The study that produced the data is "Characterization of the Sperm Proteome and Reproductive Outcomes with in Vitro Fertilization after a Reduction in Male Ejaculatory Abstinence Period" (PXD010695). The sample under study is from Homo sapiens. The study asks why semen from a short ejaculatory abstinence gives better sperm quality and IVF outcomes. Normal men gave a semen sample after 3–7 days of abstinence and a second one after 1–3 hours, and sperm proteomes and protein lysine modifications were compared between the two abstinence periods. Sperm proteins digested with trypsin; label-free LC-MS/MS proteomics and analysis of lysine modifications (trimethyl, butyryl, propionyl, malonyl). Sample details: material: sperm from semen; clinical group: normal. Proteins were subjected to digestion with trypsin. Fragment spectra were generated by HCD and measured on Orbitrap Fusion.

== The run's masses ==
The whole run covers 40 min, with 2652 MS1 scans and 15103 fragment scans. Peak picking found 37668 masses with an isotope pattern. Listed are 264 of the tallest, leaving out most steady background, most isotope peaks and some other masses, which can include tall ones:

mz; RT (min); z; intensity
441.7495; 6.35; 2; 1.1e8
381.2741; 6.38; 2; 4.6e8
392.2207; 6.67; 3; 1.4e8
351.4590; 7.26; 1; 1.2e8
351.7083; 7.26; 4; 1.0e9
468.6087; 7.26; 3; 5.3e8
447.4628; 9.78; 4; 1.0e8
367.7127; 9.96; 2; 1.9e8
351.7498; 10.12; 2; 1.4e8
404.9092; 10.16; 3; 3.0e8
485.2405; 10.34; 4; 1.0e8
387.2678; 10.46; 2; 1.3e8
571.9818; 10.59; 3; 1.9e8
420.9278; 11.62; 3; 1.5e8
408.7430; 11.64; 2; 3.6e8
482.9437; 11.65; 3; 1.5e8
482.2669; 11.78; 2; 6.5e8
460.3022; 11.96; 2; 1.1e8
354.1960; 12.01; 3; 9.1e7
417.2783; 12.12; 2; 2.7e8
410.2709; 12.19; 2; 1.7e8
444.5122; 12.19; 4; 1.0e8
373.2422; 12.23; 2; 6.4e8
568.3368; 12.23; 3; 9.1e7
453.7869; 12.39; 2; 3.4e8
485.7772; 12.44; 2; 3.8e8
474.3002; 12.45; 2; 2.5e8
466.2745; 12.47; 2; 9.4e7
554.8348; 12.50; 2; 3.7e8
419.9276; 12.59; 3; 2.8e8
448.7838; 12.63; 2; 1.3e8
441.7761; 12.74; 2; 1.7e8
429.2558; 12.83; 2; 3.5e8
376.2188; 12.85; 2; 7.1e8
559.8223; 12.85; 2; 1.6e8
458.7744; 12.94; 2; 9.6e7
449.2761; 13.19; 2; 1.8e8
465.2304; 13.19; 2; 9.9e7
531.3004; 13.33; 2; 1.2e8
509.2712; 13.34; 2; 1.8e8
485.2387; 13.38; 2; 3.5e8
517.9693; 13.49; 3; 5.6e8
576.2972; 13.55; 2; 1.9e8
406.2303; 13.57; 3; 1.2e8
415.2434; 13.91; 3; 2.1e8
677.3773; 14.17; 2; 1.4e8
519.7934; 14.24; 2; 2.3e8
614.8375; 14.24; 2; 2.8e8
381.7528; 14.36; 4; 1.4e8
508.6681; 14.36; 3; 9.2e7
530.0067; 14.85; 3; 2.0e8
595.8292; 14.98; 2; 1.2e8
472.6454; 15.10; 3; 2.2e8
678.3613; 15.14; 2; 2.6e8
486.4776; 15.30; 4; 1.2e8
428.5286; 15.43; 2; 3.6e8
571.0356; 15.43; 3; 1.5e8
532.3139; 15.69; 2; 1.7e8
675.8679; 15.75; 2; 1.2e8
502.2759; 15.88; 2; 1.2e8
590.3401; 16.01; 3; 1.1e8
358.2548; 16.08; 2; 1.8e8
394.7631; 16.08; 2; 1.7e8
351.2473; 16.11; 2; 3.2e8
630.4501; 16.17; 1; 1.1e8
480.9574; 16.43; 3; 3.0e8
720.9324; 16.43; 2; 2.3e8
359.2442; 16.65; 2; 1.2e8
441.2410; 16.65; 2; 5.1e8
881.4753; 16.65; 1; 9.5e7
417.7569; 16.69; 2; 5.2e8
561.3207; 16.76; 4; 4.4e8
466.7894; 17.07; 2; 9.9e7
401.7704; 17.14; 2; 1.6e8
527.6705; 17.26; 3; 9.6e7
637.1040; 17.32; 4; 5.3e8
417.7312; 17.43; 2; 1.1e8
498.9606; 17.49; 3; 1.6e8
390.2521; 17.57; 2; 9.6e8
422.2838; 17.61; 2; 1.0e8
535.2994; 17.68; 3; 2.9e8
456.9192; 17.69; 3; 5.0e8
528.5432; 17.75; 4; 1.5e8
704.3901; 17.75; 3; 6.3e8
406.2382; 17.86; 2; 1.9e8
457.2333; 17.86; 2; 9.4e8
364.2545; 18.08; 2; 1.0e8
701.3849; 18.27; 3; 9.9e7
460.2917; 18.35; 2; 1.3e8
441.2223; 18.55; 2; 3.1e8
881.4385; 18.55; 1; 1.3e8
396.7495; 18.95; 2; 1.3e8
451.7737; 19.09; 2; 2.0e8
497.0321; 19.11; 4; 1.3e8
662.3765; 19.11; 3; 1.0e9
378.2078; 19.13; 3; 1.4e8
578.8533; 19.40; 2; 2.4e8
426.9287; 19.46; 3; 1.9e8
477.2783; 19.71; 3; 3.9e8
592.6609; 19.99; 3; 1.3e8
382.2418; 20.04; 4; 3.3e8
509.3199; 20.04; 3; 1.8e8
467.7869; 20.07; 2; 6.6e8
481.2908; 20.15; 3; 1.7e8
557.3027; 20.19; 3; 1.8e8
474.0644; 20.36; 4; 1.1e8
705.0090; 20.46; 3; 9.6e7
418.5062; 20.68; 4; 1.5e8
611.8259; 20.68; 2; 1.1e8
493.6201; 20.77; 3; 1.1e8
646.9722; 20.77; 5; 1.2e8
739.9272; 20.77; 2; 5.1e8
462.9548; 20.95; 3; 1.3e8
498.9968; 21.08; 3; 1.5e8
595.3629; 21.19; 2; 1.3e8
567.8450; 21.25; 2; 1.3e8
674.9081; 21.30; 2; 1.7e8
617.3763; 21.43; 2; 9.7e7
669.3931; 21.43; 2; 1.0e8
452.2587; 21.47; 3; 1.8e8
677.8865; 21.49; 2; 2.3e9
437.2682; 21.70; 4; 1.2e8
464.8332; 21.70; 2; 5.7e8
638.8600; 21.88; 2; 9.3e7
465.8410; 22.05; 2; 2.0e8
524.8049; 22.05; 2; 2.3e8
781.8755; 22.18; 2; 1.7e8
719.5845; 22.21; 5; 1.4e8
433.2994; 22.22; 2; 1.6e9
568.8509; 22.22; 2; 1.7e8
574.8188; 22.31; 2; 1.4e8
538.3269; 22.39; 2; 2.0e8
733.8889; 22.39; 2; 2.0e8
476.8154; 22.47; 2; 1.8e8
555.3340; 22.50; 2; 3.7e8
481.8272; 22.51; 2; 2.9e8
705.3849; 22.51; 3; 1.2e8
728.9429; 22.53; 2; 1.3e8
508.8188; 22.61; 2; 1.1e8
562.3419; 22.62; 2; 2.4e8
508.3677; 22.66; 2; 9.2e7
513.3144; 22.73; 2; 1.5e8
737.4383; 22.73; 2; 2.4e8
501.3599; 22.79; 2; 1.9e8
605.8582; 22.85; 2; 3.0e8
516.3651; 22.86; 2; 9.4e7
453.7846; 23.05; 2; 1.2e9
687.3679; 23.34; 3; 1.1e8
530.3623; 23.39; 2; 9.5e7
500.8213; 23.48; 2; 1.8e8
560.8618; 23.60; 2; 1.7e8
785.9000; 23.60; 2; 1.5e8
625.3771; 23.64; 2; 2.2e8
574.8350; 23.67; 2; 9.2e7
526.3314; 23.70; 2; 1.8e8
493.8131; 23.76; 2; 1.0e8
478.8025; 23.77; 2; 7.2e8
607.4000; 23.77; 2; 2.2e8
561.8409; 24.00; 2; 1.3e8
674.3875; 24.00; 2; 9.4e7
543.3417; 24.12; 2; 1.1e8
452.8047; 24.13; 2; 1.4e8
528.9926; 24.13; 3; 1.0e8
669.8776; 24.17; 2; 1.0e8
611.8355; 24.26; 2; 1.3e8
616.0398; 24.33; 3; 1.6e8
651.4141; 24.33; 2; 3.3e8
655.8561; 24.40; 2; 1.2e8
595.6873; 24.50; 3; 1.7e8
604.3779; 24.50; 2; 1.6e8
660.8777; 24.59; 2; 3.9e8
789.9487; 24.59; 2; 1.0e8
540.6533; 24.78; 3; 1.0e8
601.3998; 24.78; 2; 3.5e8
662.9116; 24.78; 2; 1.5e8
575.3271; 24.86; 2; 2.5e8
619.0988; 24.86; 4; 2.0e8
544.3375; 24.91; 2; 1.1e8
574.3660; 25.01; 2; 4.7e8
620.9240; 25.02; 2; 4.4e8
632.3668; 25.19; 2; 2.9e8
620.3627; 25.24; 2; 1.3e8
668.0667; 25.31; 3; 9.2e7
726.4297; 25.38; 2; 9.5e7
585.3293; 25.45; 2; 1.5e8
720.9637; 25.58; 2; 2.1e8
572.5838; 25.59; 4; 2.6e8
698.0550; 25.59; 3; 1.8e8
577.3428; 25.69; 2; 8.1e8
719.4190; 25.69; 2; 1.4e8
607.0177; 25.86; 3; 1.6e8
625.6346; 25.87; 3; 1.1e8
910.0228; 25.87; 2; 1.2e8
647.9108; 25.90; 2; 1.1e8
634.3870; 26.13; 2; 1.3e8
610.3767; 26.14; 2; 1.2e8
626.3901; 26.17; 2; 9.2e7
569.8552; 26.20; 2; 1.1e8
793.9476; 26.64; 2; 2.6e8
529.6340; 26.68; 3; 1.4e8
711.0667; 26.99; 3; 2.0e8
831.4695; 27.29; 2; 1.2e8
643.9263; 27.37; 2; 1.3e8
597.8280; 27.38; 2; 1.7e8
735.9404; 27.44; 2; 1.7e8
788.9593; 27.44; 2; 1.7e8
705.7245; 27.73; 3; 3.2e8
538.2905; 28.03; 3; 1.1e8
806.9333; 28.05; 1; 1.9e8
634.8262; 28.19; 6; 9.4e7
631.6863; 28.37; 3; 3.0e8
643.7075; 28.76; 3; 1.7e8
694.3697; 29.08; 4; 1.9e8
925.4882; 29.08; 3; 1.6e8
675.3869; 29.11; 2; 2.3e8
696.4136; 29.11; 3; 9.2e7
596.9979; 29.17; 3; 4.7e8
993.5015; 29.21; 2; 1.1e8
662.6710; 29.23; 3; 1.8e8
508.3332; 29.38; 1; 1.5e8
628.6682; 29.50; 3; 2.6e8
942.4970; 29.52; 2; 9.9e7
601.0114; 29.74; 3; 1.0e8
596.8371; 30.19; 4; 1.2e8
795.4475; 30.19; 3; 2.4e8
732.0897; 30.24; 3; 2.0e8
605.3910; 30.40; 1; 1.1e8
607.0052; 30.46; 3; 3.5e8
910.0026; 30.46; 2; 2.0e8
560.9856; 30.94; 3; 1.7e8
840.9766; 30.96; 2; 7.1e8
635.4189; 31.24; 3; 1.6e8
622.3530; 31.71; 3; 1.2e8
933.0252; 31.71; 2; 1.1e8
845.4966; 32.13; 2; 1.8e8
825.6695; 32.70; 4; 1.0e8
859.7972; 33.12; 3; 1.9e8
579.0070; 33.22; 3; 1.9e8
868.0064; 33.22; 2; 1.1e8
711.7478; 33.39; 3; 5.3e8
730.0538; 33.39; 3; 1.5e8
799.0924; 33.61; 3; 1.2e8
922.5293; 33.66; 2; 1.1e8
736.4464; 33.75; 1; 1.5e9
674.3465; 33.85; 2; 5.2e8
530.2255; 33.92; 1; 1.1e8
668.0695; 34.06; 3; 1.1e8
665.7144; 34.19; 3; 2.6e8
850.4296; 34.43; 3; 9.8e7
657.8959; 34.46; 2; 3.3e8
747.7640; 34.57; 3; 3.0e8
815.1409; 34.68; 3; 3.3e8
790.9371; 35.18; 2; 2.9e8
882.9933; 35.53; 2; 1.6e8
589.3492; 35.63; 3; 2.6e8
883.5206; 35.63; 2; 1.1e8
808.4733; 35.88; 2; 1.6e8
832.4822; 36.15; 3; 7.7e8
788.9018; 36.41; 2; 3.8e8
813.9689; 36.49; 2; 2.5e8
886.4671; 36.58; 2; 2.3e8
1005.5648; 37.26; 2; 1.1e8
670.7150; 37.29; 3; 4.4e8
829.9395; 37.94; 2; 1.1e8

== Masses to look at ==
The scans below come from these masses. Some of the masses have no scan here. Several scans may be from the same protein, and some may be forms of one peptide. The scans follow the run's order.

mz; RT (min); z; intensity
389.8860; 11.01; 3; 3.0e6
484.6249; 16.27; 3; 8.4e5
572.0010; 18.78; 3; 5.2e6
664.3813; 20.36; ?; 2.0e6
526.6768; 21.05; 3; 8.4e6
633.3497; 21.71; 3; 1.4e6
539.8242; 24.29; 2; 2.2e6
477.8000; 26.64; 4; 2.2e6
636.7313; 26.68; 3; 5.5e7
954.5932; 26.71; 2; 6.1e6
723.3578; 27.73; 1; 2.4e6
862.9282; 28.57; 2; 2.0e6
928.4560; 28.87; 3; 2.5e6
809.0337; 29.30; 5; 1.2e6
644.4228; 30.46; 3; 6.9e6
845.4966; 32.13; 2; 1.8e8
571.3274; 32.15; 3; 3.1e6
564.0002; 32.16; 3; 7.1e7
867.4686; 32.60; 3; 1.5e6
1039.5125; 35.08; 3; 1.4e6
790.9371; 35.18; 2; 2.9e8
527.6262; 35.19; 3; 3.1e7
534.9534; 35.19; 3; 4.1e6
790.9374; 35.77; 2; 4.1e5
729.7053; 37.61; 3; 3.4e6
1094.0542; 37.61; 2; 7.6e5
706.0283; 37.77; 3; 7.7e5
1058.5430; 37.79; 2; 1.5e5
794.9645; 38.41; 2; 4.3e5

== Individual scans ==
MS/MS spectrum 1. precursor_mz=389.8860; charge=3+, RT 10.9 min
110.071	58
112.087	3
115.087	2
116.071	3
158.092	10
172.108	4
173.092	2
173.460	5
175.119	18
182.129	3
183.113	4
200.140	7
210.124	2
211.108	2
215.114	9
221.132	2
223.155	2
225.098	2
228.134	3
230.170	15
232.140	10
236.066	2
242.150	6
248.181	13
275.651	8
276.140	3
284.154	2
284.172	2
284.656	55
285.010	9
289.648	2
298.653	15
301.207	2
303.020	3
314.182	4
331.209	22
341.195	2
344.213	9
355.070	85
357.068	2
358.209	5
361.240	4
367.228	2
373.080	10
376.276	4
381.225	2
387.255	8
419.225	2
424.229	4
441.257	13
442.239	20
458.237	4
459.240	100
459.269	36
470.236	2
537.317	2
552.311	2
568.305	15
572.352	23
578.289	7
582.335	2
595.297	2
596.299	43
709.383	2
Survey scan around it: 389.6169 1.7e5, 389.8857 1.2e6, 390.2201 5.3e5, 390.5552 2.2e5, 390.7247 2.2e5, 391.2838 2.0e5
Peak assignments: y1 +R at 175.119; y2 +G at 232.140; y3 +V at 331.209; y4 +Q at 459.269; y5 +I at 572.352; b1 +(+229.16)-N at 344.213; b2 +D at 459.240; b3 +H at 596.299; b3^2+ at 298.653; b4 +I at 709.383; b5^2+ +Q at 419.225; y1-NH3 at 158.092; y2-NH3 at 215.114; y3-NH3 at 314.182; y4-H2O at 441.257; y4-NH3 at 442.239; b3-H2O at 578.289; b3-H2O^2+ at 289.648; a3 at 568.305; internal-QV-CO at 200.140; internal-QV at 228.134; internal-IQ at 242.150; immonium H at 110.071; immonium R-NH3 at 112.087; tag ion at 230.170
Likeliest peptide: (+229.16)-NDHIQVGR
Est. probability: 99%
Lower-ranked matches: n/a

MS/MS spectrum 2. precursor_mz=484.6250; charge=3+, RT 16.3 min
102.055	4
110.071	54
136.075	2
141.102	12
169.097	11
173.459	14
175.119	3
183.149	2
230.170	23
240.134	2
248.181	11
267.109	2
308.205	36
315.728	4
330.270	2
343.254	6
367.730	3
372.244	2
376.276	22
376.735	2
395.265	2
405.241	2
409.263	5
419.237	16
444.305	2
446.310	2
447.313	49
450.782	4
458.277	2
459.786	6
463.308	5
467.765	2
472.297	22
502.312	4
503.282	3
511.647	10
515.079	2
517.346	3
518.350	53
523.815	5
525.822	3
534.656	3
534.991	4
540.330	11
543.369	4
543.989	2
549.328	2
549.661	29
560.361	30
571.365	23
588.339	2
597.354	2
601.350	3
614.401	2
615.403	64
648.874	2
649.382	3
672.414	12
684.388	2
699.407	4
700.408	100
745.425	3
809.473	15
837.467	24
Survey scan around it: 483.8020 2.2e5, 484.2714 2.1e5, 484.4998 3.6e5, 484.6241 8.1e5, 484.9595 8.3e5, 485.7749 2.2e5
Peak assignments: y1 +K(+229.16) at 376.276; y2 +A at 447.313; y3 +A at 518.350; y4 +P at 615.403; y4^2+ at 308.205; y5^2+ +H at 376.735; b1 +(+229.16)-L at 343.254; b2 +E at 472.297; b3 +V at 571.365; b4 +E at 700.408; b5 +H at 837.467; b5^2+ at 419.237; b6^2+ +P at 467.765; b7^2+ +A at 503.282; a2 at 444.305; a3 at 543.369; a4 at 672.414; a5 at 809.473; internal-PA-CO at 141.102; internal-PA at 169.097; internal-PAA at 240.134; internal-EH at 267.109; immonium E at 102.055; immonium H at 110.071; tag ion at 230.170
Likeliest peptide: (+229.16)-LEVEHPAAK(+229.16)
Est. probability: 99%
Lower-ranked matches: n/a

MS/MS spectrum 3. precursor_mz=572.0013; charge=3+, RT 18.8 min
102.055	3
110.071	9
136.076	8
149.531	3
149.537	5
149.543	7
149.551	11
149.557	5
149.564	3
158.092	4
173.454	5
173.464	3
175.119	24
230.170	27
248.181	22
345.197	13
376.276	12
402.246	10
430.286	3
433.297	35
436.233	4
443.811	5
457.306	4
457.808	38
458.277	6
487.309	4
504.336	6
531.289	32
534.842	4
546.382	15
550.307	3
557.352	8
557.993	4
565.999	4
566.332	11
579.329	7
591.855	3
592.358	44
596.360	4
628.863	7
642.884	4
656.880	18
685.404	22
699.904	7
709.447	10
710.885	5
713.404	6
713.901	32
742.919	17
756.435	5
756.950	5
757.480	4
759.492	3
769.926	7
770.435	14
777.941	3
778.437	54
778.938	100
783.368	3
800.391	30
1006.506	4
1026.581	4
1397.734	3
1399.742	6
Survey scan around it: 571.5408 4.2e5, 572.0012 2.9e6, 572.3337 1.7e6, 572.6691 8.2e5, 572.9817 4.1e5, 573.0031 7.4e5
Peak assignments: y1 +R at 175.119; y3 +NL at 402.246; y4 +E at 531.289; y7 +PGD at 800.391; y8^2+ +K(+229.16) at 579.329; y9^2+ +V at 628.863; y10^2+ +L at 685.404; b1 +(+229.16)-D at 345.197; b2 +L at 458.277; b3 +V at 557.352; b4^2+ +K(+229.16) at 457.808; b6^2+ +PG at 534.842; b7^2+ +D at 592.358; b8^2+ +E at 656.880; b9^2+ +N at 713.901; y1-NH3 at 158.092; y7-NH3 at 783.368; a2 at 430.286; precursor-H2O^3+ at 565.999; precursor-NH3^3+ at 566.332; immonium E at 102.055; tag ion at 230.170
Likeliest peptide: (+229.16)-DLVK(+229.16)PGDENLR
Est. probability: 99%
Lower-ranked matches: n/a

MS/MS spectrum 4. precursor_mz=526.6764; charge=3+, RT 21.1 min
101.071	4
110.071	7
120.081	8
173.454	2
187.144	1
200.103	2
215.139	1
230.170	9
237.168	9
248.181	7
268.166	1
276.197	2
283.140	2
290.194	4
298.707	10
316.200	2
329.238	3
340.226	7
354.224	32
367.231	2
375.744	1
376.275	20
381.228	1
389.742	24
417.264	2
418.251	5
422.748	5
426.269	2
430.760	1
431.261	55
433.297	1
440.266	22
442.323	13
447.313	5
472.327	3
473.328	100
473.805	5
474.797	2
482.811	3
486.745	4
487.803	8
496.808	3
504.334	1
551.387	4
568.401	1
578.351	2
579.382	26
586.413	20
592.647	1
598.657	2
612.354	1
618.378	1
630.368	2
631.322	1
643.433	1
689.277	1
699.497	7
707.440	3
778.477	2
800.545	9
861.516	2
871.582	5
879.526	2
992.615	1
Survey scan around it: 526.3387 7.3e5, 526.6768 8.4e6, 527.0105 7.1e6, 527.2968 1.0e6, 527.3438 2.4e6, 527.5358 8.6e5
Peak assignments: y1 +K(+229.16) at 376.275; y2 +P at 473.328; y2^2+ at 237.168; y3 +L at 586.413; y4 +I at 699.497; y5 +T at 800.545; y6 +A at 871.582; y9^3+ +LHQ at 417.264; b1 +(+229.16)-V at 329.238; b2 +L at 442.323; b3 +H at 579.382; b3^2+ at 290.194; b4 +Q at 707.440; b4^2+ at 354.224; b5 +A at 778.477; b5^2+ at 389.742; b6 +T at 879.526; b6^2+ at 440.266; b7 +I at 992.615; b7^2+ at 496.808; y3-H2O at 568.401; b5-NH3^2+ at 381.228; b6-H2O at 861.516; b6-H2O^2+ at 431.261; b7-H2O^2+ at 487.803; a3 at 551.387; internal-TI-CO at 187.144; internal-QA at 200.103; internal-TI at 215.139; immonium Q at 101.071; immonium H at 110.071; tag ion at 230.170
Likeliest peptide: (+229.16)-VLHQATILPK(+229.16)
Est. probability: 99%
Lower-ranked matches: n/a

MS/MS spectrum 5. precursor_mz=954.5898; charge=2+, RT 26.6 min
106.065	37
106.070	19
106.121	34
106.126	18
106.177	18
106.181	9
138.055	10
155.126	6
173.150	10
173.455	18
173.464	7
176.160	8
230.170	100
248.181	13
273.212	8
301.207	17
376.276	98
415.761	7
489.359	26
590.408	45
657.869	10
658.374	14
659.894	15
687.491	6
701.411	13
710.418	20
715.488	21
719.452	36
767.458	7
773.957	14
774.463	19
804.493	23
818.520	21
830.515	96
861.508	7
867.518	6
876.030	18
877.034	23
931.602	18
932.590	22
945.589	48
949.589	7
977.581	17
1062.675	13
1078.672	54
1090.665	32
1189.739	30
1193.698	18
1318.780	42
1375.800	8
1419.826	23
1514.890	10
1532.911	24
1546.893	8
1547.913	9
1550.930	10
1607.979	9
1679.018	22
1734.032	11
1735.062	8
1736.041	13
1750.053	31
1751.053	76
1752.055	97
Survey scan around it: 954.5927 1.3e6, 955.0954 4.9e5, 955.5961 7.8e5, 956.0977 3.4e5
Peak assignments: y1 +K(+229.16) at 376.276; y2 +I at 489.359; y3 +T at 590.408; y4 +E at 719.452; y5 +V at 818.520; y6 +L at 931.602; y7 +F at 1078.672; y8 +D at 1193.698; y10 +GK(+229.16) at 1607.979; y10^2+ at 804.493; b1 +(+229.16)-A at 301.207; b3 +GK(+229.16) at 715.488; b4 +D at 830.515; b5 +F at 977.581; b6 +L at 1090.665; b7 +V at 1189.739; b8 +E at 1318.780; b8^2+ at 659.894; b9 +T at 1419.826; b9^2+ at 710.418; b10 +I at 1532.911; b9-H2O^2+ at 701.411; b10-H2O at 1514.890; a1 at 273.212; a3 at 687.491; a5 at 949.589; a6 at 1062.675; precursor-H2O^2+ at 945.589; tag ion at 230.170
Likeliest peptide: (+229.16)-AGK(+229.16)DFLVETIK(+229.16)
Est. probability: 99%
Lower-ranked matches: n/a

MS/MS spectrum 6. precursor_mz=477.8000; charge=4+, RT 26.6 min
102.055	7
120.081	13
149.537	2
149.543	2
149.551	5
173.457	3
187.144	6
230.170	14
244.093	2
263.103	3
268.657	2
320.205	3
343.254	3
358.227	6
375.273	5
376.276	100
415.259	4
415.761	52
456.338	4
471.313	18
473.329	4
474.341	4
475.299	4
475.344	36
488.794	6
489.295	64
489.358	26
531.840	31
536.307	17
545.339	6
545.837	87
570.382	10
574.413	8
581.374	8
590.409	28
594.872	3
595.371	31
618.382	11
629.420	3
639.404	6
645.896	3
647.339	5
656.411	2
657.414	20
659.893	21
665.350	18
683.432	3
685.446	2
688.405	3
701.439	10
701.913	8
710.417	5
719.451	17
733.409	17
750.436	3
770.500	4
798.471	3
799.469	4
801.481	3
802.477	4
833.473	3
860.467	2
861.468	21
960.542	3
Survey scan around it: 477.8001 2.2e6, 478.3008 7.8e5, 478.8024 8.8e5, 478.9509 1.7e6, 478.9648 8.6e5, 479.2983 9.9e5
Same neutral mass as scan 5, in a different charge state and at about the same time. Recurring here: scan 5's b8^2+, b9^2+, y1, y2, y3 and y4.
Peak assignments: y1 +K(+229.16) at 376.276; y2 +I at 489.358; y3 +T at 590.409; y4 +E at 719.451; b2 +(+229.16)-AG at 358.227; b4^2+ +K(+229.16)D at 415.761; b5^2+ +F at 489.295; b6^2+ +L at 545.837; b7^2+ +V at 595.371; b8^2+ +E at 659.893; b9^2+ +T at 710.417; y4-H2O at 701.439; internal-DF at 263.103; immonium E at 102.055; immonium F at 120.081; tag ion at 230.170
Likeliest peptide: (+229.16)-AGK(+229.16)DFLVETIK(+229.16)
Est. probability: 99%
Lower-ranked matches: n/a

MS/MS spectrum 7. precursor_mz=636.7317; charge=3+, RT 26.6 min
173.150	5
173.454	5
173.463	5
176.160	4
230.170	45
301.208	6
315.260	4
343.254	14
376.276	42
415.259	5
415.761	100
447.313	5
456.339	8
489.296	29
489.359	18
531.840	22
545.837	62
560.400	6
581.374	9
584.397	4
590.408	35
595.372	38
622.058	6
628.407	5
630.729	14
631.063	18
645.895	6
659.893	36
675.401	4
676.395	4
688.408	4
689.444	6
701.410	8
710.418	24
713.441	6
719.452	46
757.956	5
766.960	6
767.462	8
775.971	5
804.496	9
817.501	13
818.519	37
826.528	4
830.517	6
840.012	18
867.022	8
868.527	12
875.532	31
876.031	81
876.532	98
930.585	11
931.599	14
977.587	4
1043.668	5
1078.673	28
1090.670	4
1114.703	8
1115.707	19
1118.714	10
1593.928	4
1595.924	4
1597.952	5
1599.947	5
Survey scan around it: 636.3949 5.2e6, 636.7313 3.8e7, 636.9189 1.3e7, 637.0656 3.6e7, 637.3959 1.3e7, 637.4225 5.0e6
Same neutral mass as scan 6, in a different charge state and at about the same time. The peaks in common include that scan's b6^2+, b7^2+, b8^2+, b9^2+, y1, y2, y3 and y4.
Peak assignments: y1 +K(+229.16) at 376.276; y2 +I at 489.359; y3 +T at 590.408; y4 +E at 719.452; y5 +V at 818.519; y6 +L at 931.599; y7 +F at 1078.673; y10^2+ +GK(+229.16)D at 804.496; b1 +(+229.16)-A at 301.208; b4 +GK(+229.16)D at 830.517; b4^2+ at 415.761; b5 +F at 977.587; b5^2+ at 489.296; b6 +L at 1090.670; b6^2+ at 545.837; b7^2+ +V at 595.372; b8^2+ +E at 659.893; b9^2+ +T at 710.418; b10^2+ +I at 766.960; b9-H2O^2+ at 701.410; b10-H2O^2+ at 757.956; precursor-H2O^3+ at 630.729; precursor-NH3^3+ at 631.063; tag ion at 230.170; b10^2+ iso1 at 767.462
Likeliest peptide: (+229.16)-AGK(+229.16)DFLVETIK(+229.16)
Est. probability: 99%
Lower-ranked matches: n/a

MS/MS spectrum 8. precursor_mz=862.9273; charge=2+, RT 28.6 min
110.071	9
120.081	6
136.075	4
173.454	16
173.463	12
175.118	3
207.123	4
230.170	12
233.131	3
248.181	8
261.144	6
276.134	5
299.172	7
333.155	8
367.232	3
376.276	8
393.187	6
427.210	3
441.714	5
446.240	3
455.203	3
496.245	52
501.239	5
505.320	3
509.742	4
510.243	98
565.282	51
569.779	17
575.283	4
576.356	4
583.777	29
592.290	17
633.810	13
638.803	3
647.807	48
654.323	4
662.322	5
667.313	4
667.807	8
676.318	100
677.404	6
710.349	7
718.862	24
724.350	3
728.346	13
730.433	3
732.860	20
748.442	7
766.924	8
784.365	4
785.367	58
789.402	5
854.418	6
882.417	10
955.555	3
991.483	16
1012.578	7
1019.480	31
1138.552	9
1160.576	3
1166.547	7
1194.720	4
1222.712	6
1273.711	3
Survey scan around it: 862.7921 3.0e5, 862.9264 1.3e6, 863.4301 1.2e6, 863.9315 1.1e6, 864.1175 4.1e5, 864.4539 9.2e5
Peak assignments: y2 +LE at 261.144; y10 at 1160.576; b3 +(+229.16)-GYD at 565.282; b4 +Y at 728.346; b5 +G at 785.367; b6 +P at 882.417; b7 +H at 1019.480; b7^2+ at 510.243; b8 +F at 1166.547; b8^2+ at 583.777; b9^2+ +Q at 647.807; b10^2+ +G at 676.318; b11^2+ +I at 732.860; b12^2+ +L at 789.402; b7-H2O^2+ at 501.239; b9-H2O^2+ at 638.803; b10-H2O^2+ at 667.313; b10-NH3^2+ at 667.807; b11-NH3^2+ at 724.350; a7 at 991.483; a8 at 1138.552; precursor-NH3^2+ at 854.418; internal-FQ at 276.134; internal-QGI at 299.172; internal-FQG at 333.155; internal-FQGI at 446.240; internal-YGPH at 455.203; immonium H at 110.071; immonium F at 120.081; immonium Y at 136.075; tag ion at 230.170
Likeliest peptide: (+229.16)-GYDYGPHFQGILE
Est. probability: 99%
Lower-ranked matches: n/a

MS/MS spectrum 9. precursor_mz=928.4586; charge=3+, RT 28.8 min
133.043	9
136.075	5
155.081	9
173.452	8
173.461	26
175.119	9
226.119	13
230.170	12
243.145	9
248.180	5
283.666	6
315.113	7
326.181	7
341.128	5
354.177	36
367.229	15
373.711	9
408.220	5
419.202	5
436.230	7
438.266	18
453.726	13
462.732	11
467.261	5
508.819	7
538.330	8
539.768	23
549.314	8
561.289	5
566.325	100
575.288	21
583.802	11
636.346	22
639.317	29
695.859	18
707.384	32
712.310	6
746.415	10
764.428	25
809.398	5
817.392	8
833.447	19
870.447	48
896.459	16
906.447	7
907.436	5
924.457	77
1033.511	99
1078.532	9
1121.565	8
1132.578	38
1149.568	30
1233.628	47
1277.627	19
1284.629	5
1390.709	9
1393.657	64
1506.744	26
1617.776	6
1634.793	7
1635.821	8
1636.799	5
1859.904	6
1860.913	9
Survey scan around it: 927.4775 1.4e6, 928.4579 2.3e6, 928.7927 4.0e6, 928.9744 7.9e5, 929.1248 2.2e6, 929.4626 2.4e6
Peak assignments: y1 +R at 175.119; y3 +NF at 436.230; y4 +L at 549.314; y5 +S at 636.346; y6 +A at 707.384; y7 +Y at 870.447; y8 +Y at 1033.511; y9 +V at 1132.578; y10 +T at 1233.628; y11 +C(+57.02) at 1393.657; y12 +L at 1506.744; y13 +Q at 1634.793; y16 +PGA at 1859.904; b1 +(+229.16)-H at 367.229; b2 +A at 438.266; b3 +Q at 566.325; b3^2+ at 283.666; b5 +PT at 764.428; b6 +C(+57.02) at 924.457; b6^2+ at 462.732; b8 +PG at 1078.532; b8^2+ at 539.768; b9 +A at 1149.568; b9^2+ at 575.288; b10 +Q at 1277.627; b10^2+ at 639.317; b11 +L at 1390.709; b11^2+ at 695.859; y3-NH3 at 419.202; y13-NH3 at 1617.776; y13-NH3^2+ at 809.398; b5-H2O at 746.415; b5-H2O^2+ at 373.711; b6-H2O at 906.447; b6-NH3 at 907.436; b6-H2O^2+ at 453.726; b13-H2O^2+ at 817.392; a3 at 538.330; a6 at 896.459; internal-PG at 155.081; internal-QP at 226.119; internal-C(+57.02)PG at 315.113; internal-PGAQ at 354.177; internal-PGAQL at 467.261; immonium C(cam) at 133.043; immonium Y at 136.075; tag ion at 230.170; y16 iso1 at 1860.913
Likeliest peptide: (+229.16)-HAQPTC(+57.02)PGAQLC(+57.02)TVYYASLNFR
Est. probability: 99%
Lower-ranked matches: n/a

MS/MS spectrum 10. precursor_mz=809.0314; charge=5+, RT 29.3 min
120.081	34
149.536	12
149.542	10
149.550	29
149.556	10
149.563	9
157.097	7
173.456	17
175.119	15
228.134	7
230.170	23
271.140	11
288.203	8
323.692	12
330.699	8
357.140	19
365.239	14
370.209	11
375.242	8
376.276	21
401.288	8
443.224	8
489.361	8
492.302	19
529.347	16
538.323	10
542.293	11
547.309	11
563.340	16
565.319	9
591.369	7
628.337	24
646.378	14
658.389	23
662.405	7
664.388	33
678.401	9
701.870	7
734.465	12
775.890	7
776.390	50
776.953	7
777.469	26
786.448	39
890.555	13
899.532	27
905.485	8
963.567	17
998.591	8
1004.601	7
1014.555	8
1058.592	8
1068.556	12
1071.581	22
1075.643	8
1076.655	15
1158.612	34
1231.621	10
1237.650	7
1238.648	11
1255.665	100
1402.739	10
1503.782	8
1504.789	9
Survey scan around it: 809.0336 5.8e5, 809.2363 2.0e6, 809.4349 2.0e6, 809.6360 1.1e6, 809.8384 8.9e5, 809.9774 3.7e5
Peak assignments: y1 +R at 175.119; y2 +I at 288.203; y3 +L at 401.288; y4 +Q at 529.347; y5 +E at 658.389; y6 +Q at 786.448; y7 +I at 899.532; y8 +D at 1014.555; y9 +G at 1071.581; y10 +S at 1158.612; y11 +P at 1255.665; y11^2+ at 628.337; y12 +F at 1402.739; y12^2+ at 701.870; y13 +T at 1503.782; b2 +(+229.16)-VY at 492.302; b3 +A at 563.340; b4 +T at 664.388; b5 +I at 777.469; b6 +L at 890.555; b7 +N at 1004.601; b8 +A at 1075.643; y11-H2O at 1237.650; y11-NH3 at 1238.648; b4-H2O at 646.378; internal-GV at 157.097; internal-LN at 228.134; internal-PSGD at 357.140; immonium F at 120.081; tag ion at 230.170; y13 iso1 at 1504.789
Likeliest peptide: (+229.16)-VYATILNAGTNTDGFK(+229.16)EQGVTFPSGDIQEQLIR
Est. probability: 99%
Lower-ranked matches: n/a

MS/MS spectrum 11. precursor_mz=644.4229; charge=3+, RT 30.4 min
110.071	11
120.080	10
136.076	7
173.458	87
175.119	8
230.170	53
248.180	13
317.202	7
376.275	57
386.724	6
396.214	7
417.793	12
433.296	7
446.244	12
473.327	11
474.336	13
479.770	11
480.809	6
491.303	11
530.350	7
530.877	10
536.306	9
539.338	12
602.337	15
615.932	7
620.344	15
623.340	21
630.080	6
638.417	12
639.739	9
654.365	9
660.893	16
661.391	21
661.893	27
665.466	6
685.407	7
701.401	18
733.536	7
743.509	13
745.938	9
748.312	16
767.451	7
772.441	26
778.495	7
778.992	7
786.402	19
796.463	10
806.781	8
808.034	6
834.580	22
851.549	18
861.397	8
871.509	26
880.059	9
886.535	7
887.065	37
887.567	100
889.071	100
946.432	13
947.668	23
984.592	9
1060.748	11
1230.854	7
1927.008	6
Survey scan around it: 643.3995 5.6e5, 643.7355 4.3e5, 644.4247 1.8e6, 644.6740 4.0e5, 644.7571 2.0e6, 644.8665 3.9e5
Peak assignments: y1 +K(+229.16) at 376.275; y2 +K(+229.16) at 733.536; y3 +T at 834.580; y3^2+ at 417.793; y4 +L at 947.668; y4^2+ at 474.336; y5 +L at 1060.748; y5^2+ at 530.877; y7 +AV at 1230.854; y7^2+ at 615.932; y8^2+ +V at 665.466; y10^2+ +GV at 743.509; y11^2+ +E at 808.034; b1 +(+229.16)-S at 317.202; b2 +E at 446.244; b4 +GV at 602.337; b5 +V at 701.401; b6 +A at 772.441; b7 +V at 871.509; b8 +L at 984.592; b11^2+ +LTK(+229.16) at 778.495; precursor-H2O^3+ at 638.417; tag ion at 230.170; b11^2+ iso1 at 778.992
Likeliest peptide: (+229.16)-SEGVVAVLLTK(+229.16)K(+229.16)
Est. probability: 99%
Lower-ranked matches: n/a

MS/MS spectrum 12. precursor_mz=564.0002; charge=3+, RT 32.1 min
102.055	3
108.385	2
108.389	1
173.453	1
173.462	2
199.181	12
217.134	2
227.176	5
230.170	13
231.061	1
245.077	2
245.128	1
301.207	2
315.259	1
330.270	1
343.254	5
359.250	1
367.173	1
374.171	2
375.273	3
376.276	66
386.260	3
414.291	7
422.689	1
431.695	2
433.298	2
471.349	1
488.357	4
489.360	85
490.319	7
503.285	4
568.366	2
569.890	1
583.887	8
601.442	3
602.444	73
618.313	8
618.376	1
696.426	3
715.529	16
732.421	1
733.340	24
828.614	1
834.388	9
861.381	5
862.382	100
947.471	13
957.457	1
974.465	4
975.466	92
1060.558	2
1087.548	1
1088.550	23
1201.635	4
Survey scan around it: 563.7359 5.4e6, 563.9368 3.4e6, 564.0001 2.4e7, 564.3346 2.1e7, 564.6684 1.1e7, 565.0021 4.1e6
Peak assignments: y1 +K(+229.16) at 376.276; y2 +I at 489.360; y3 +L at 602.444; y4 +I at 715.529; y5 +L at 828.614; b1 +(+229.16)-I at 343.254; b2 +C(+57.02) at 503.285; b3 +D at 618.313; b4 +D at 733.340; b5 +E at 862.382; b6 +L at 975.466; b7 +I at 1088.550; b8 +L at 1201.635; y1-NH3 at 359.250; y2-H2O at 471.349; b6-H2O at 957.457; a1 at 315.259; a5 at 834.388; a6 at 947.471; a7 at 1060.558; internal-LI-CO at 199.181; internal-LI at 227.176; internal-DD at 231.061; internal-DE at 245.077; immonium E at 102.055; tag ion at 230.170
Likeliest peptide: (+229.16)-IC(+57.02)DDELILIK(+229.16)
Est. probability: 99%
Lower-ranked matches: n/a
Likely co-fragmented peptide: (+229.16)-ALPGQLK(+229.16)PFETLLSQNQGGK(+229.16) [z=5] - b2 at 414.291; y2 at 433.298; y3 at 490.319; b4 at 568.366; y4 at 618.376; b5 at 696.426; y5 at 732.421

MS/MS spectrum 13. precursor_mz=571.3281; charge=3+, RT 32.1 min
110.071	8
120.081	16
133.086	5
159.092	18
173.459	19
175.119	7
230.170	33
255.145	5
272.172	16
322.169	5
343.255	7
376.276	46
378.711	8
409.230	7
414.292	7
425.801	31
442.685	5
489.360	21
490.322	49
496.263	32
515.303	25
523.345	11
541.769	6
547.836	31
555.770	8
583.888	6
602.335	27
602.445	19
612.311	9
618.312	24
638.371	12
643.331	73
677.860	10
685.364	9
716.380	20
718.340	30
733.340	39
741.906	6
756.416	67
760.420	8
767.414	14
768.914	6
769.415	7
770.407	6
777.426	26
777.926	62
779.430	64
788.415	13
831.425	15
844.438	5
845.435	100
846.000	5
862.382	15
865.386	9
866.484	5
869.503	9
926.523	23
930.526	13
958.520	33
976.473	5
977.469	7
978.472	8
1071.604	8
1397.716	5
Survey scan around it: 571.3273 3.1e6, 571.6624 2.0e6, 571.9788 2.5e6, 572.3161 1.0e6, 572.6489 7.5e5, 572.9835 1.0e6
Peak assignments: -
Likeliest peptide: not identified

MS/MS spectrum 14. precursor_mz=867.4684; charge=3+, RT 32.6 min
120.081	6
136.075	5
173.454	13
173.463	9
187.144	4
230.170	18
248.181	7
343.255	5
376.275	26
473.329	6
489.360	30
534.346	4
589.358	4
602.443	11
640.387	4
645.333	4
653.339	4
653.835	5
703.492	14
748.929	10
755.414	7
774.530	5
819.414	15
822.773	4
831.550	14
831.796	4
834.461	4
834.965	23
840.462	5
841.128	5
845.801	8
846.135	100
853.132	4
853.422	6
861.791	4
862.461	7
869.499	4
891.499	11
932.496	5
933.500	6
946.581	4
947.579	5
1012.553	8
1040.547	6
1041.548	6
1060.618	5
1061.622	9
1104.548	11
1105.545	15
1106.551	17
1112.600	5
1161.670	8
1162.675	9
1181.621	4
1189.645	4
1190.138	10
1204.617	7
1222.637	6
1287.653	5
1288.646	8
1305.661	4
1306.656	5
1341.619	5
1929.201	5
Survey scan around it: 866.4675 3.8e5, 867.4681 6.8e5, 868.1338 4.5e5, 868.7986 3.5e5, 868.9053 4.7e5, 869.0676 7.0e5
Peak assignments: -
Likeliest peptide: not identified

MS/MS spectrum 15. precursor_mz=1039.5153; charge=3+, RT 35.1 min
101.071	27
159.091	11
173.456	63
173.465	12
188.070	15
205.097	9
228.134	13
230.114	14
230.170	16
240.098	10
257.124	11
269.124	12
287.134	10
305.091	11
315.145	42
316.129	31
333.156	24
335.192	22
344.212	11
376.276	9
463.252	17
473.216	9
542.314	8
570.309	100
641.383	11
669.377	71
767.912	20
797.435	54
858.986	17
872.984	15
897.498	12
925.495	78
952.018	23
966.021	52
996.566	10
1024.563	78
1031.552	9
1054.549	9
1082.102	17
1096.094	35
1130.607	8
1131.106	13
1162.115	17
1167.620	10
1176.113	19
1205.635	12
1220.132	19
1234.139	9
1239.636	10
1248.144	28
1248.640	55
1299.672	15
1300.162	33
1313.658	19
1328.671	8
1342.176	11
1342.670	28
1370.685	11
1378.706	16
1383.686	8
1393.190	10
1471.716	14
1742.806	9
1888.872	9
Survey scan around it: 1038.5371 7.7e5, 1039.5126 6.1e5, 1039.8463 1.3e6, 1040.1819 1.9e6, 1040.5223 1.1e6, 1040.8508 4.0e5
Peak assignments: y1 +W at 205.097; y2 +Q at 333.156; b2 +(+229.16)-GG at 344.212; b4 +PE at 570.309; b5 +V at 669.377; b6 +Q at 797.435; b7 +Q at 925.495; b8 +V at 1024.563; b12 at 1378.706; b13^2+ +R at 767.912; b15^2+ +PL at 872.984; b16^2+ +W at 966.021; b18^2+ +FI at 1096.094; b19^2+ +C(+57.02) at 1176.113; b21^2+ +SG at 1248.144; b22^2+ +M at 1313.658; b23^2+ +G at 1342.176; y2-H2O at 315.145; y2-NH3 at 316.129; y4-H2O at 473.216; b21-NH3^2+ at 1239.636; b24-H2O^2+ at 1383.686; a4 at 542.314; a5 at 641.383; a7 at 897.498; a8 at 996.566; internal-VQ at 228.134; internal-TQ at 230.114; internal-QQ at 257.124; internal-GTQ-H2O at 269.124; internal-GTQ at 287.134; internal-C(+57.02)SG at 305.091; immonium Q at 101.071; immonium W at 159.091; tag ion at 230.170; b21^2+ iso1 at 1248.640; b23^2+ iso1 at 1342.670
Likeliest peptide: (+229.16)-GGPEVQQVPAGERPLWFIC(+57.02)SGMGTQW
Est. probability: 99%
Lower-ranked matches: n/a

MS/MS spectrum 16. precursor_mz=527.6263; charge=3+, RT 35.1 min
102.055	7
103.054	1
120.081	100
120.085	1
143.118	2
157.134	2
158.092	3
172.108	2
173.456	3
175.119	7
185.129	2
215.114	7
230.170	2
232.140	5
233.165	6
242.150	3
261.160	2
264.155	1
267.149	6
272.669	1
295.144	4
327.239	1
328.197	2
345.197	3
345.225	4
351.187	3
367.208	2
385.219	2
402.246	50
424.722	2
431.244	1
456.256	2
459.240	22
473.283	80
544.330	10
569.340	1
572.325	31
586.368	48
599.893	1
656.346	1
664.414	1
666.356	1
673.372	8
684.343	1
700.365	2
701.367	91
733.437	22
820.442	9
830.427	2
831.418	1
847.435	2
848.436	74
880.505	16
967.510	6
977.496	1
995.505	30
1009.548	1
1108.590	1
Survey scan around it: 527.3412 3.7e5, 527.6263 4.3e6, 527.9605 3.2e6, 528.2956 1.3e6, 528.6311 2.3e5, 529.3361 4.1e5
Peak assignments: y1 +R at 175.119; y2 +G at 232.140; y3 +I at 345.225; y4 +G at 402.246; y5 +A at 473.283; y6 +L at 586.368; y7 +F at 733.437; y8 +F at 880.505; y9 +E at 1009.548; b1 +(+229.16)-D at 345.197; b2 +N at 459.240; b3 +L at 572.325; b4 +E at 701.367; b5 +F at 848.436; b6 +F at 995.505; b7 +L at 1108.590; y1-NH3 at 158.092; y2-NH3 at 215.114; y3-NH3 at 328.197; y4-NH3 at 385.219; y5-NH3 at 456.256; y6-NH3 at 569.340; b4-NH3 at 684.343; b5-H2O at 830.427; b6-H2O at 977.496; a2 at 431.244; a3 at 544.330; a4 at 673.372; a5 at 820.442; a6 at 967.510; internal-LA-CO at 157.134; internal-LA at 185.129; internal-FL-CO at 233.165; internal-LAG at 242.150; internal-FL at 261.160; internal-FF-CO at 267.149; internal-FF at 295.144; immonium E at 102.055; immonium F at 120.081; tag ion at 230.170
Likeliest peptide: (+229.16)-DNLEFFLAGIGR
Est. probability: 99%
Lower-ranked matches: n/a

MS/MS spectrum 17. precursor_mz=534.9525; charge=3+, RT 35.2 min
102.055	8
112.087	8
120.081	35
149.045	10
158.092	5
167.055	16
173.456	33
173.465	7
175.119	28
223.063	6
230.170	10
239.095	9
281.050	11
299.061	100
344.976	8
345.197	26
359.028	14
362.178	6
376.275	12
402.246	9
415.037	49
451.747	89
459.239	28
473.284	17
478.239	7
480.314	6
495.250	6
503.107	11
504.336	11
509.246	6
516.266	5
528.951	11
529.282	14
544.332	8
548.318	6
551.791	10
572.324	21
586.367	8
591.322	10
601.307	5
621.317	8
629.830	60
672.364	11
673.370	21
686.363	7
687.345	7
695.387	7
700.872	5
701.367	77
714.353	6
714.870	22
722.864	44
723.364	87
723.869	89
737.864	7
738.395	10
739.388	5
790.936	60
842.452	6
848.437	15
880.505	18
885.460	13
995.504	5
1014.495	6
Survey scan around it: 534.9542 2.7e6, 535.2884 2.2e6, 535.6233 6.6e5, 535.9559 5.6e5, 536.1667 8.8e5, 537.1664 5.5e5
Peak assignments: -
Likeliest peptide: unknown

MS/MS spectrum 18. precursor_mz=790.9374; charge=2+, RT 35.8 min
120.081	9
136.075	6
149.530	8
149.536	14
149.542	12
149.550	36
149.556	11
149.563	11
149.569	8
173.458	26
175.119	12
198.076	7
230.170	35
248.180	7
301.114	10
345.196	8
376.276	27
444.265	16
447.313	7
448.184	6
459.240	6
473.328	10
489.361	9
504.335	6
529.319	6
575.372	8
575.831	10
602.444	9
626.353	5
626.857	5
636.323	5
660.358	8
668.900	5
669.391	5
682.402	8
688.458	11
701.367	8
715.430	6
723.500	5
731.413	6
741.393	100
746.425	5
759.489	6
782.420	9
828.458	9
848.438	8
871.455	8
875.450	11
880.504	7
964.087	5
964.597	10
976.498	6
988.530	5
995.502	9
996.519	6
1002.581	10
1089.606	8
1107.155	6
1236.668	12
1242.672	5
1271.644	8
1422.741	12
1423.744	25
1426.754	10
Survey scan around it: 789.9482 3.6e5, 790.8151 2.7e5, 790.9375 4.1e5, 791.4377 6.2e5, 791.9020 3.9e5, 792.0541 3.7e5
Same neutral mass as scan 16, in a different charge state. Shared peaks include scan 16's b1, b2, b4, b5, b6, y1 and y8.
Peak assignments: y1 +R at 175.119; y8 at 880.504; b1 +(+229.16)-D at 345.196; b2 +N at 459.240; b4 +LE at 701.367; b5 +F at 848.438; b6 +F at 995.502; precursor-NH3^2+ at 782.420; immonium F at 120.081; tag ion at 230.170
Likeliest peptide: (+229.16)-DNLEFFLAGIGR
Est. probability: 90%
Lower-ranked matches: n/a

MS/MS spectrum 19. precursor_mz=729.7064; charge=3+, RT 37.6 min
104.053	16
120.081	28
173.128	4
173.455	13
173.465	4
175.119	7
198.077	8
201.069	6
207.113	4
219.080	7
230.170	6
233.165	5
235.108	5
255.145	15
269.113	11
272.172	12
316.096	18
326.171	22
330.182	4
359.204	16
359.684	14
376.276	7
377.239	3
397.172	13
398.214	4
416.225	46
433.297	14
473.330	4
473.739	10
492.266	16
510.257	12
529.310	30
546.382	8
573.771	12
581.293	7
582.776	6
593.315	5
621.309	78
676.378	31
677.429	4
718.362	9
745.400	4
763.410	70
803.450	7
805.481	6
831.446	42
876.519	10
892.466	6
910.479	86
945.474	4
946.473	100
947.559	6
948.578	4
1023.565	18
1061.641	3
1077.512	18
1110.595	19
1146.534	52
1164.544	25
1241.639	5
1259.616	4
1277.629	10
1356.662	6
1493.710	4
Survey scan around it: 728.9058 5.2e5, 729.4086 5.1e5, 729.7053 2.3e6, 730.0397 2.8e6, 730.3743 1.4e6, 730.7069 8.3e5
Peak assignments: y1 +R at 175.119; y2 +P at 272.172; y3 +S at 359.204; y4 +G at 416.225; y5 +I at 529.310; y6 +F at 676.378; y7 +S at 763.410; y8 +F at 910.479; y9 +L at 1023.565; y10 +S at 1110.595; y11 +M at 1241.639; y12 +D at 1356.662; b1 +(+229.16)-F at 377.239; b2 +D at 492.266; b3 +E at 621.309; b4 +P at 718.362; b5 +L at 831.446; b6 +D at 946.473; b7 +M at 1077.512; b8 +S at 1164.544; b9 +L at 1277.629; y2-NH3 at 255.145; y4-H2O at 398.214; y6-NH3^2+ at 330.182; y7-H2O at 745.400; y8-H2O at 892.466; b8-H2O at 1146.534; b9-H2O at 1259.616; b11-H2O at 1493.710; a3 at 593.315; a5 at 803.450; internal-MS-H2O at 201.069; internal-FS-CO at 207.113; internal-MS at 219.080; internal-FS at 235.108; internal-PLD at 326.171; immonium M at 104.053; immonium F at 120.081; tag ion at 230.170
Likeliest peptide: (+229.16)-FDEPLDMSLFSFIGSPR
Est. probability: 99%
Lower-ranked matches: n/a

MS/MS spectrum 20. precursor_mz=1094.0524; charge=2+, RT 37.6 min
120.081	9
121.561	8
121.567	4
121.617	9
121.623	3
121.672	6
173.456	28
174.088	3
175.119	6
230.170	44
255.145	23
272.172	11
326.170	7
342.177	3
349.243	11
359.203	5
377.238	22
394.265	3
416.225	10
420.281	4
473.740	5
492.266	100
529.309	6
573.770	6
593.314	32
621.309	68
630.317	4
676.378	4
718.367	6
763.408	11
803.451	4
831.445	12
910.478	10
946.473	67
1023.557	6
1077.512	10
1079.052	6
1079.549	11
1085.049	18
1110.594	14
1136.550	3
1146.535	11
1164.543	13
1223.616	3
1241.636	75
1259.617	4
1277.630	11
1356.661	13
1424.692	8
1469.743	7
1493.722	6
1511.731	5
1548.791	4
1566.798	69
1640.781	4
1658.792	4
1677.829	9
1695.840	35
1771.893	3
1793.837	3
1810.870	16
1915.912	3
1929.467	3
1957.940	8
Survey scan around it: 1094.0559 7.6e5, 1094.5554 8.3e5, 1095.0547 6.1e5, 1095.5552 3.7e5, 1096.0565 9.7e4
The same neutral mass as scan 19, in a different charge state and at about the same time. Recurring here: scan 19's y5, y6, y7, y8, y9, y10, y11 and y12.
Peak assignments: y1 +R at 175.119; y2 +P at 272.172; y3 +S at 359.203; y4 +G at 416.225; y5 +I at 529.309; y6 +F at 676.378; y7 +S at 763.408; y8 +F at 910.478; y9 +L at 1023.557; y10 +S at 1110.594; y11 +M at 1241.636; y12 +D at 1356.661; y13 +L at 1469.743; y14 +P at 1566.798; y15 +E at 1695.840; y16 +D at 1810.870; b1 +(+229.16)-F at 377.238; b2 +D at 492.266; b3 +E at 621.309; b4 +P at 718.367; b5 +L at 831.445; b6 +D at 946.473; b7 +M at 1077.512; b8 +S at 1164.543; b9 +L at 1277.630; b10 +F at 1424.692; b11 +S at 1511.731; b12 +F at 1658.792; b13 +I at 1771.893; y2-NH3 at 255.145; y3-NH3 at 342.177; y11-H2O at 1223.616; y14-H2O at 1548.791; y15-H2O at 1677.829; y16-NH3 at 1793.837; b8-H2O at 1146.535; b9-H2O at 1259.617; b11-H2O at 1493.722; b12-H2O at 1640.781; a1 at 349.243; a3 at 593.314; a5 at 803.451; a8 at 1136.550; precursor-H2O^2+ at 1085.049; internal-PLD at 326.170; immonium F at 120.081; tag ion at 230.170
Likeliest peptide: (+229.16)-FDEPLDMSLFSFIGSPR
Est. probability: 99%
Lower-ranked matches: n/a

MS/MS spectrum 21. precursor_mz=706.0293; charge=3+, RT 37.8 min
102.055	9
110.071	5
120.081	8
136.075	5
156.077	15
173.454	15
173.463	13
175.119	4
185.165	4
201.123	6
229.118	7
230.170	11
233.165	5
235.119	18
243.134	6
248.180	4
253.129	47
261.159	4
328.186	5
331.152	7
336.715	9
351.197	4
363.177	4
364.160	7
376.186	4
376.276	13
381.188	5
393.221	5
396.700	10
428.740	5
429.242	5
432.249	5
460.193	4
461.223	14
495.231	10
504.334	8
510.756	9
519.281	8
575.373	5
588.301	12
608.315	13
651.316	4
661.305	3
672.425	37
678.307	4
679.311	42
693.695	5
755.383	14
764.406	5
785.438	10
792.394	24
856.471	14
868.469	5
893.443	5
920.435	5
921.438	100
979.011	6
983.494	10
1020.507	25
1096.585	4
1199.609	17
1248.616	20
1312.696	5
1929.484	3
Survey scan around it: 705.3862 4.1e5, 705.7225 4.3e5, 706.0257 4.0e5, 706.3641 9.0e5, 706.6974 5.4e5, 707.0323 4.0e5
Peak assignments: y1 +H at 156.077; y2 +P at 253.129; y3 +Q at 381.188; y4 +N at 495.231; y5 +L at 608.315; y6 +F at 755.383; y7 +L at 868.469; y8 +D at 983.494; y9 +L at 1096.585; b2 +(+229.16)-MA at 432.249; b3 +S at 519.281; b4 +C(+57.02) at 679.311; b5 +L at 792.394; b6 +E at 921.438; b7 +V at 1020.507; b9 +LD at 1248.616; y2-H2O at 235.119; y3-H2O at 363.177; y3-NH3 at 364.160; b4-H2O at 661.305; a4 at 651.316; a6 at 893.443; internal-EV-CO at 201.123; internal-EV at 229.118; internal-LF-CO at 233.165; internal-LE at 243.134; internal-LF at 261.159; internal-VLD at 328.186; internal-DLF at 376.186; immonium E at 102.055; immonium H at 110.071; immonium F at 120.081; tag ion at 230.170
Likeliest peptide: (+229.16)-MASC(+57.02)LEVLDLFLNQPH
Est. probability: 99%
Lower-ranked matches: n/a

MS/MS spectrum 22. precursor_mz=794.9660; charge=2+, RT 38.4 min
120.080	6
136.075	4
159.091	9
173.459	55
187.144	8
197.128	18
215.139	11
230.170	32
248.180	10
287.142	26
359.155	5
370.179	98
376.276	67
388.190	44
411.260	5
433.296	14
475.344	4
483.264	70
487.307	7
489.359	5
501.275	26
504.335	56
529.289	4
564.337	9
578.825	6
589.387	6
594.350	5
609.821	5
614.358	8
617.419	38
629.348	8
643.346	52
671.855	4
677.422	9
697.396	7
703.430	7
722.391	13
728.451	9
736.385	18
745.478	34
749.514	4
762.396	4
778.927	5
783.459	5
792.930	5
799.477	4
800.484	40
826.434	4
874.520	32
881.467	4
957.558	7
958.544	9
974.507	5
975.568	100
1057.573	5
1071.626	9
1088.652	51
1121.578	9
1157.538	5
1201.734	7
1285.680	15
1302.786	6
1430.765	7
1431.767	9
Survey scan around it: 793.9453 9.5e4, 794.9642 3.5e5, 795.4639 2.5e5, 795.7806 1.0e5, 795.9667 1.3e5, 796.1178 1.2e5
Peak assignments: y1 +K(+229.16) at 376.276; y2 +Q at 504.335; y3 +L at 617.419; y4 +Q at 745.478; y5 +E at 874.520; y6 +T at 975.568; y7 +I at 1088.652; y8 +L at 1201.734; y9 +T at 1302.786; b2 +(+42.01)-MI at 287.142; b3 +T at 388.190; b4 +L at 501.275; b5 +I at 614.358; y2-NH3 at 487.307; y4-NH3 at 728.451; y6-H2O at 957.558; y6-NH3 at 958.544; y7-NH3 at 1071.626; b3-H2O at 370.179; b4-H2O at 483.264; b6-H2O at 697.396; b7-H2O at 826.434; internal-IT-CO at 187.144; internal-IT-H2O at 197.128; internal-IT at 215.139; internal-TEQ at 359.155; tag ion at 230.170
Likeliest peptide: (+42.01)-MITLITEQLQK(+229.16)
Est. probability: 99%
Lower-ranked matches: n/a

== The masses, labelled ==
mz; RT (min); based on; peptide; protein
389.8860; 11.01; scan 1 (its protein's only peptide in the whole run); (+229.16)-NDHIQVGR; DNAJC10 (rests on one peptide)
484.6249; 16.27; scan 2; (+229.16)-LEVEHPAAK(+229.16); TCP1
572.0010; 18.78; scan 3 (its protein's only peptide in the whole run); (+229.16)-DLVK(+229.16)PGDENLR; GRIPAP1 (rests on one peptide)
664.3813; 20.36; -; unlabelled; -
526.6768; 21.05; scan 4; (+229.16)-VLHQATILPK(+229.16); FASN
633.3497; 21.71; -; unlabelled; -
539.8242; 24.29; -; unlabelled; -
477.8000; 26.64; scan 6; (+229.16)-AGK(+229.16)DFLVETIK(+229.16); SPAM1
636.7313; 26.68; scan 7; (+229.16)-AGK(+229.16)DFLVETIK(+229.16); SPAM1
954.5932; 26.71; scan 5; (+229.16)-AGK(+229.16)DFLVETIK(+229.16); SPAM1
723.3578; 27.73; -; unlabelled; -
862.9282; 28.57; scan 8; (+229.16)-GYDYGPHFQGILE; FASN
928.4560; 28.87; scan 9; (+229.16)-HAQPTC(+57.02)PGAQLC(+57.02)TVYYASLNFR; FASN
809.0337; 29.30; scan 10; (+229.16)-VYATILNAGTNTDGFK(+229.16)EQGVTFPSGDIQEQLIR; FASN
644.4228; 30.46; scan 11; (+229.16)-SEGVVAVLLTK(+229.16)K(+229.16); FASN
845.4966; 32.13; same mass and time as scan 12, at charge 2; (+229.16)-IC(+57.02)DDELILIK(+229.16); TCP1
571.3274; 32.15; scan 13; unlabelled; -
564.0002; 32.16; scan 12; (+229.16)-IC(+57.02)DDELILIK(+229.16); TCP1
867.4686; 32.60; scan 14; unlabelled; -
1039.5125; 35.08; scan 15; (+229.16)-GGPEVQQVPAGERPLWFIC(+57.02)SGMGTQW; FASN
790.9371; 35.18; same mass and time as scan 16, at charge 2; (+229.16)-DNLEFFLAGIGR; FASN
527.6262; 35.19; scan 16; (+229.16)-DNLEFFLAGIGR; FASN
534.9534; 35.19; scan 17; unlabelled; -
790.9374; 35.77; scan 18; (+229.16)-DNLEFFLAGIGR; FASN
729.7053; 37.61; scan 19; (+229.16)-FDEPLDMSLFSFIGSPR; SPAM1
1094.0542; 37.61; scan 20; (+229.16)-FDEPLDMSLFSFIGSPR; SPAM1
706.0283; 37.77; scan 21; (+229.16)-MASC(+57.02)LEVLDLFLNQPH; FASN
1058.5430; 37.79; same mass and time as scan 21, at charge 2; (+229.16)-MASC(+57.02)LEVLDLFLNQPH; FASN
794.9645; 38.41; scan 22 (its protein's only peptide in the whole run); (+42.01)-MITLITEQLQK(+229.16); FAM53C (rests on one peptide)

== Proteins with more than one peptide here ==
- Scans 2 and 12: 2 peptides of T-complex protein 1 subunit alpha (TCP1, P17987). These scans cover residues 65-73 and 356-365 of its 556 residues.
- Scans 4, 8, 9, 10, 11, 15, 16, 18 and 21: 8 peptides of Fatty acid synthase (FASN, P49327). These scans cover residues 225-236, 242-274, 478-503, 791-802, 918-927, 998-1010, 1553-1574 and 2088-2103 of its 2511 residues.
- Scans 5, 6, 7, 19 and 20: 2 peptides of Hyaluronidase PH-20 (SPAM1, P38567). These scans cover residues 64-80 and 195-205 of its 509 residues.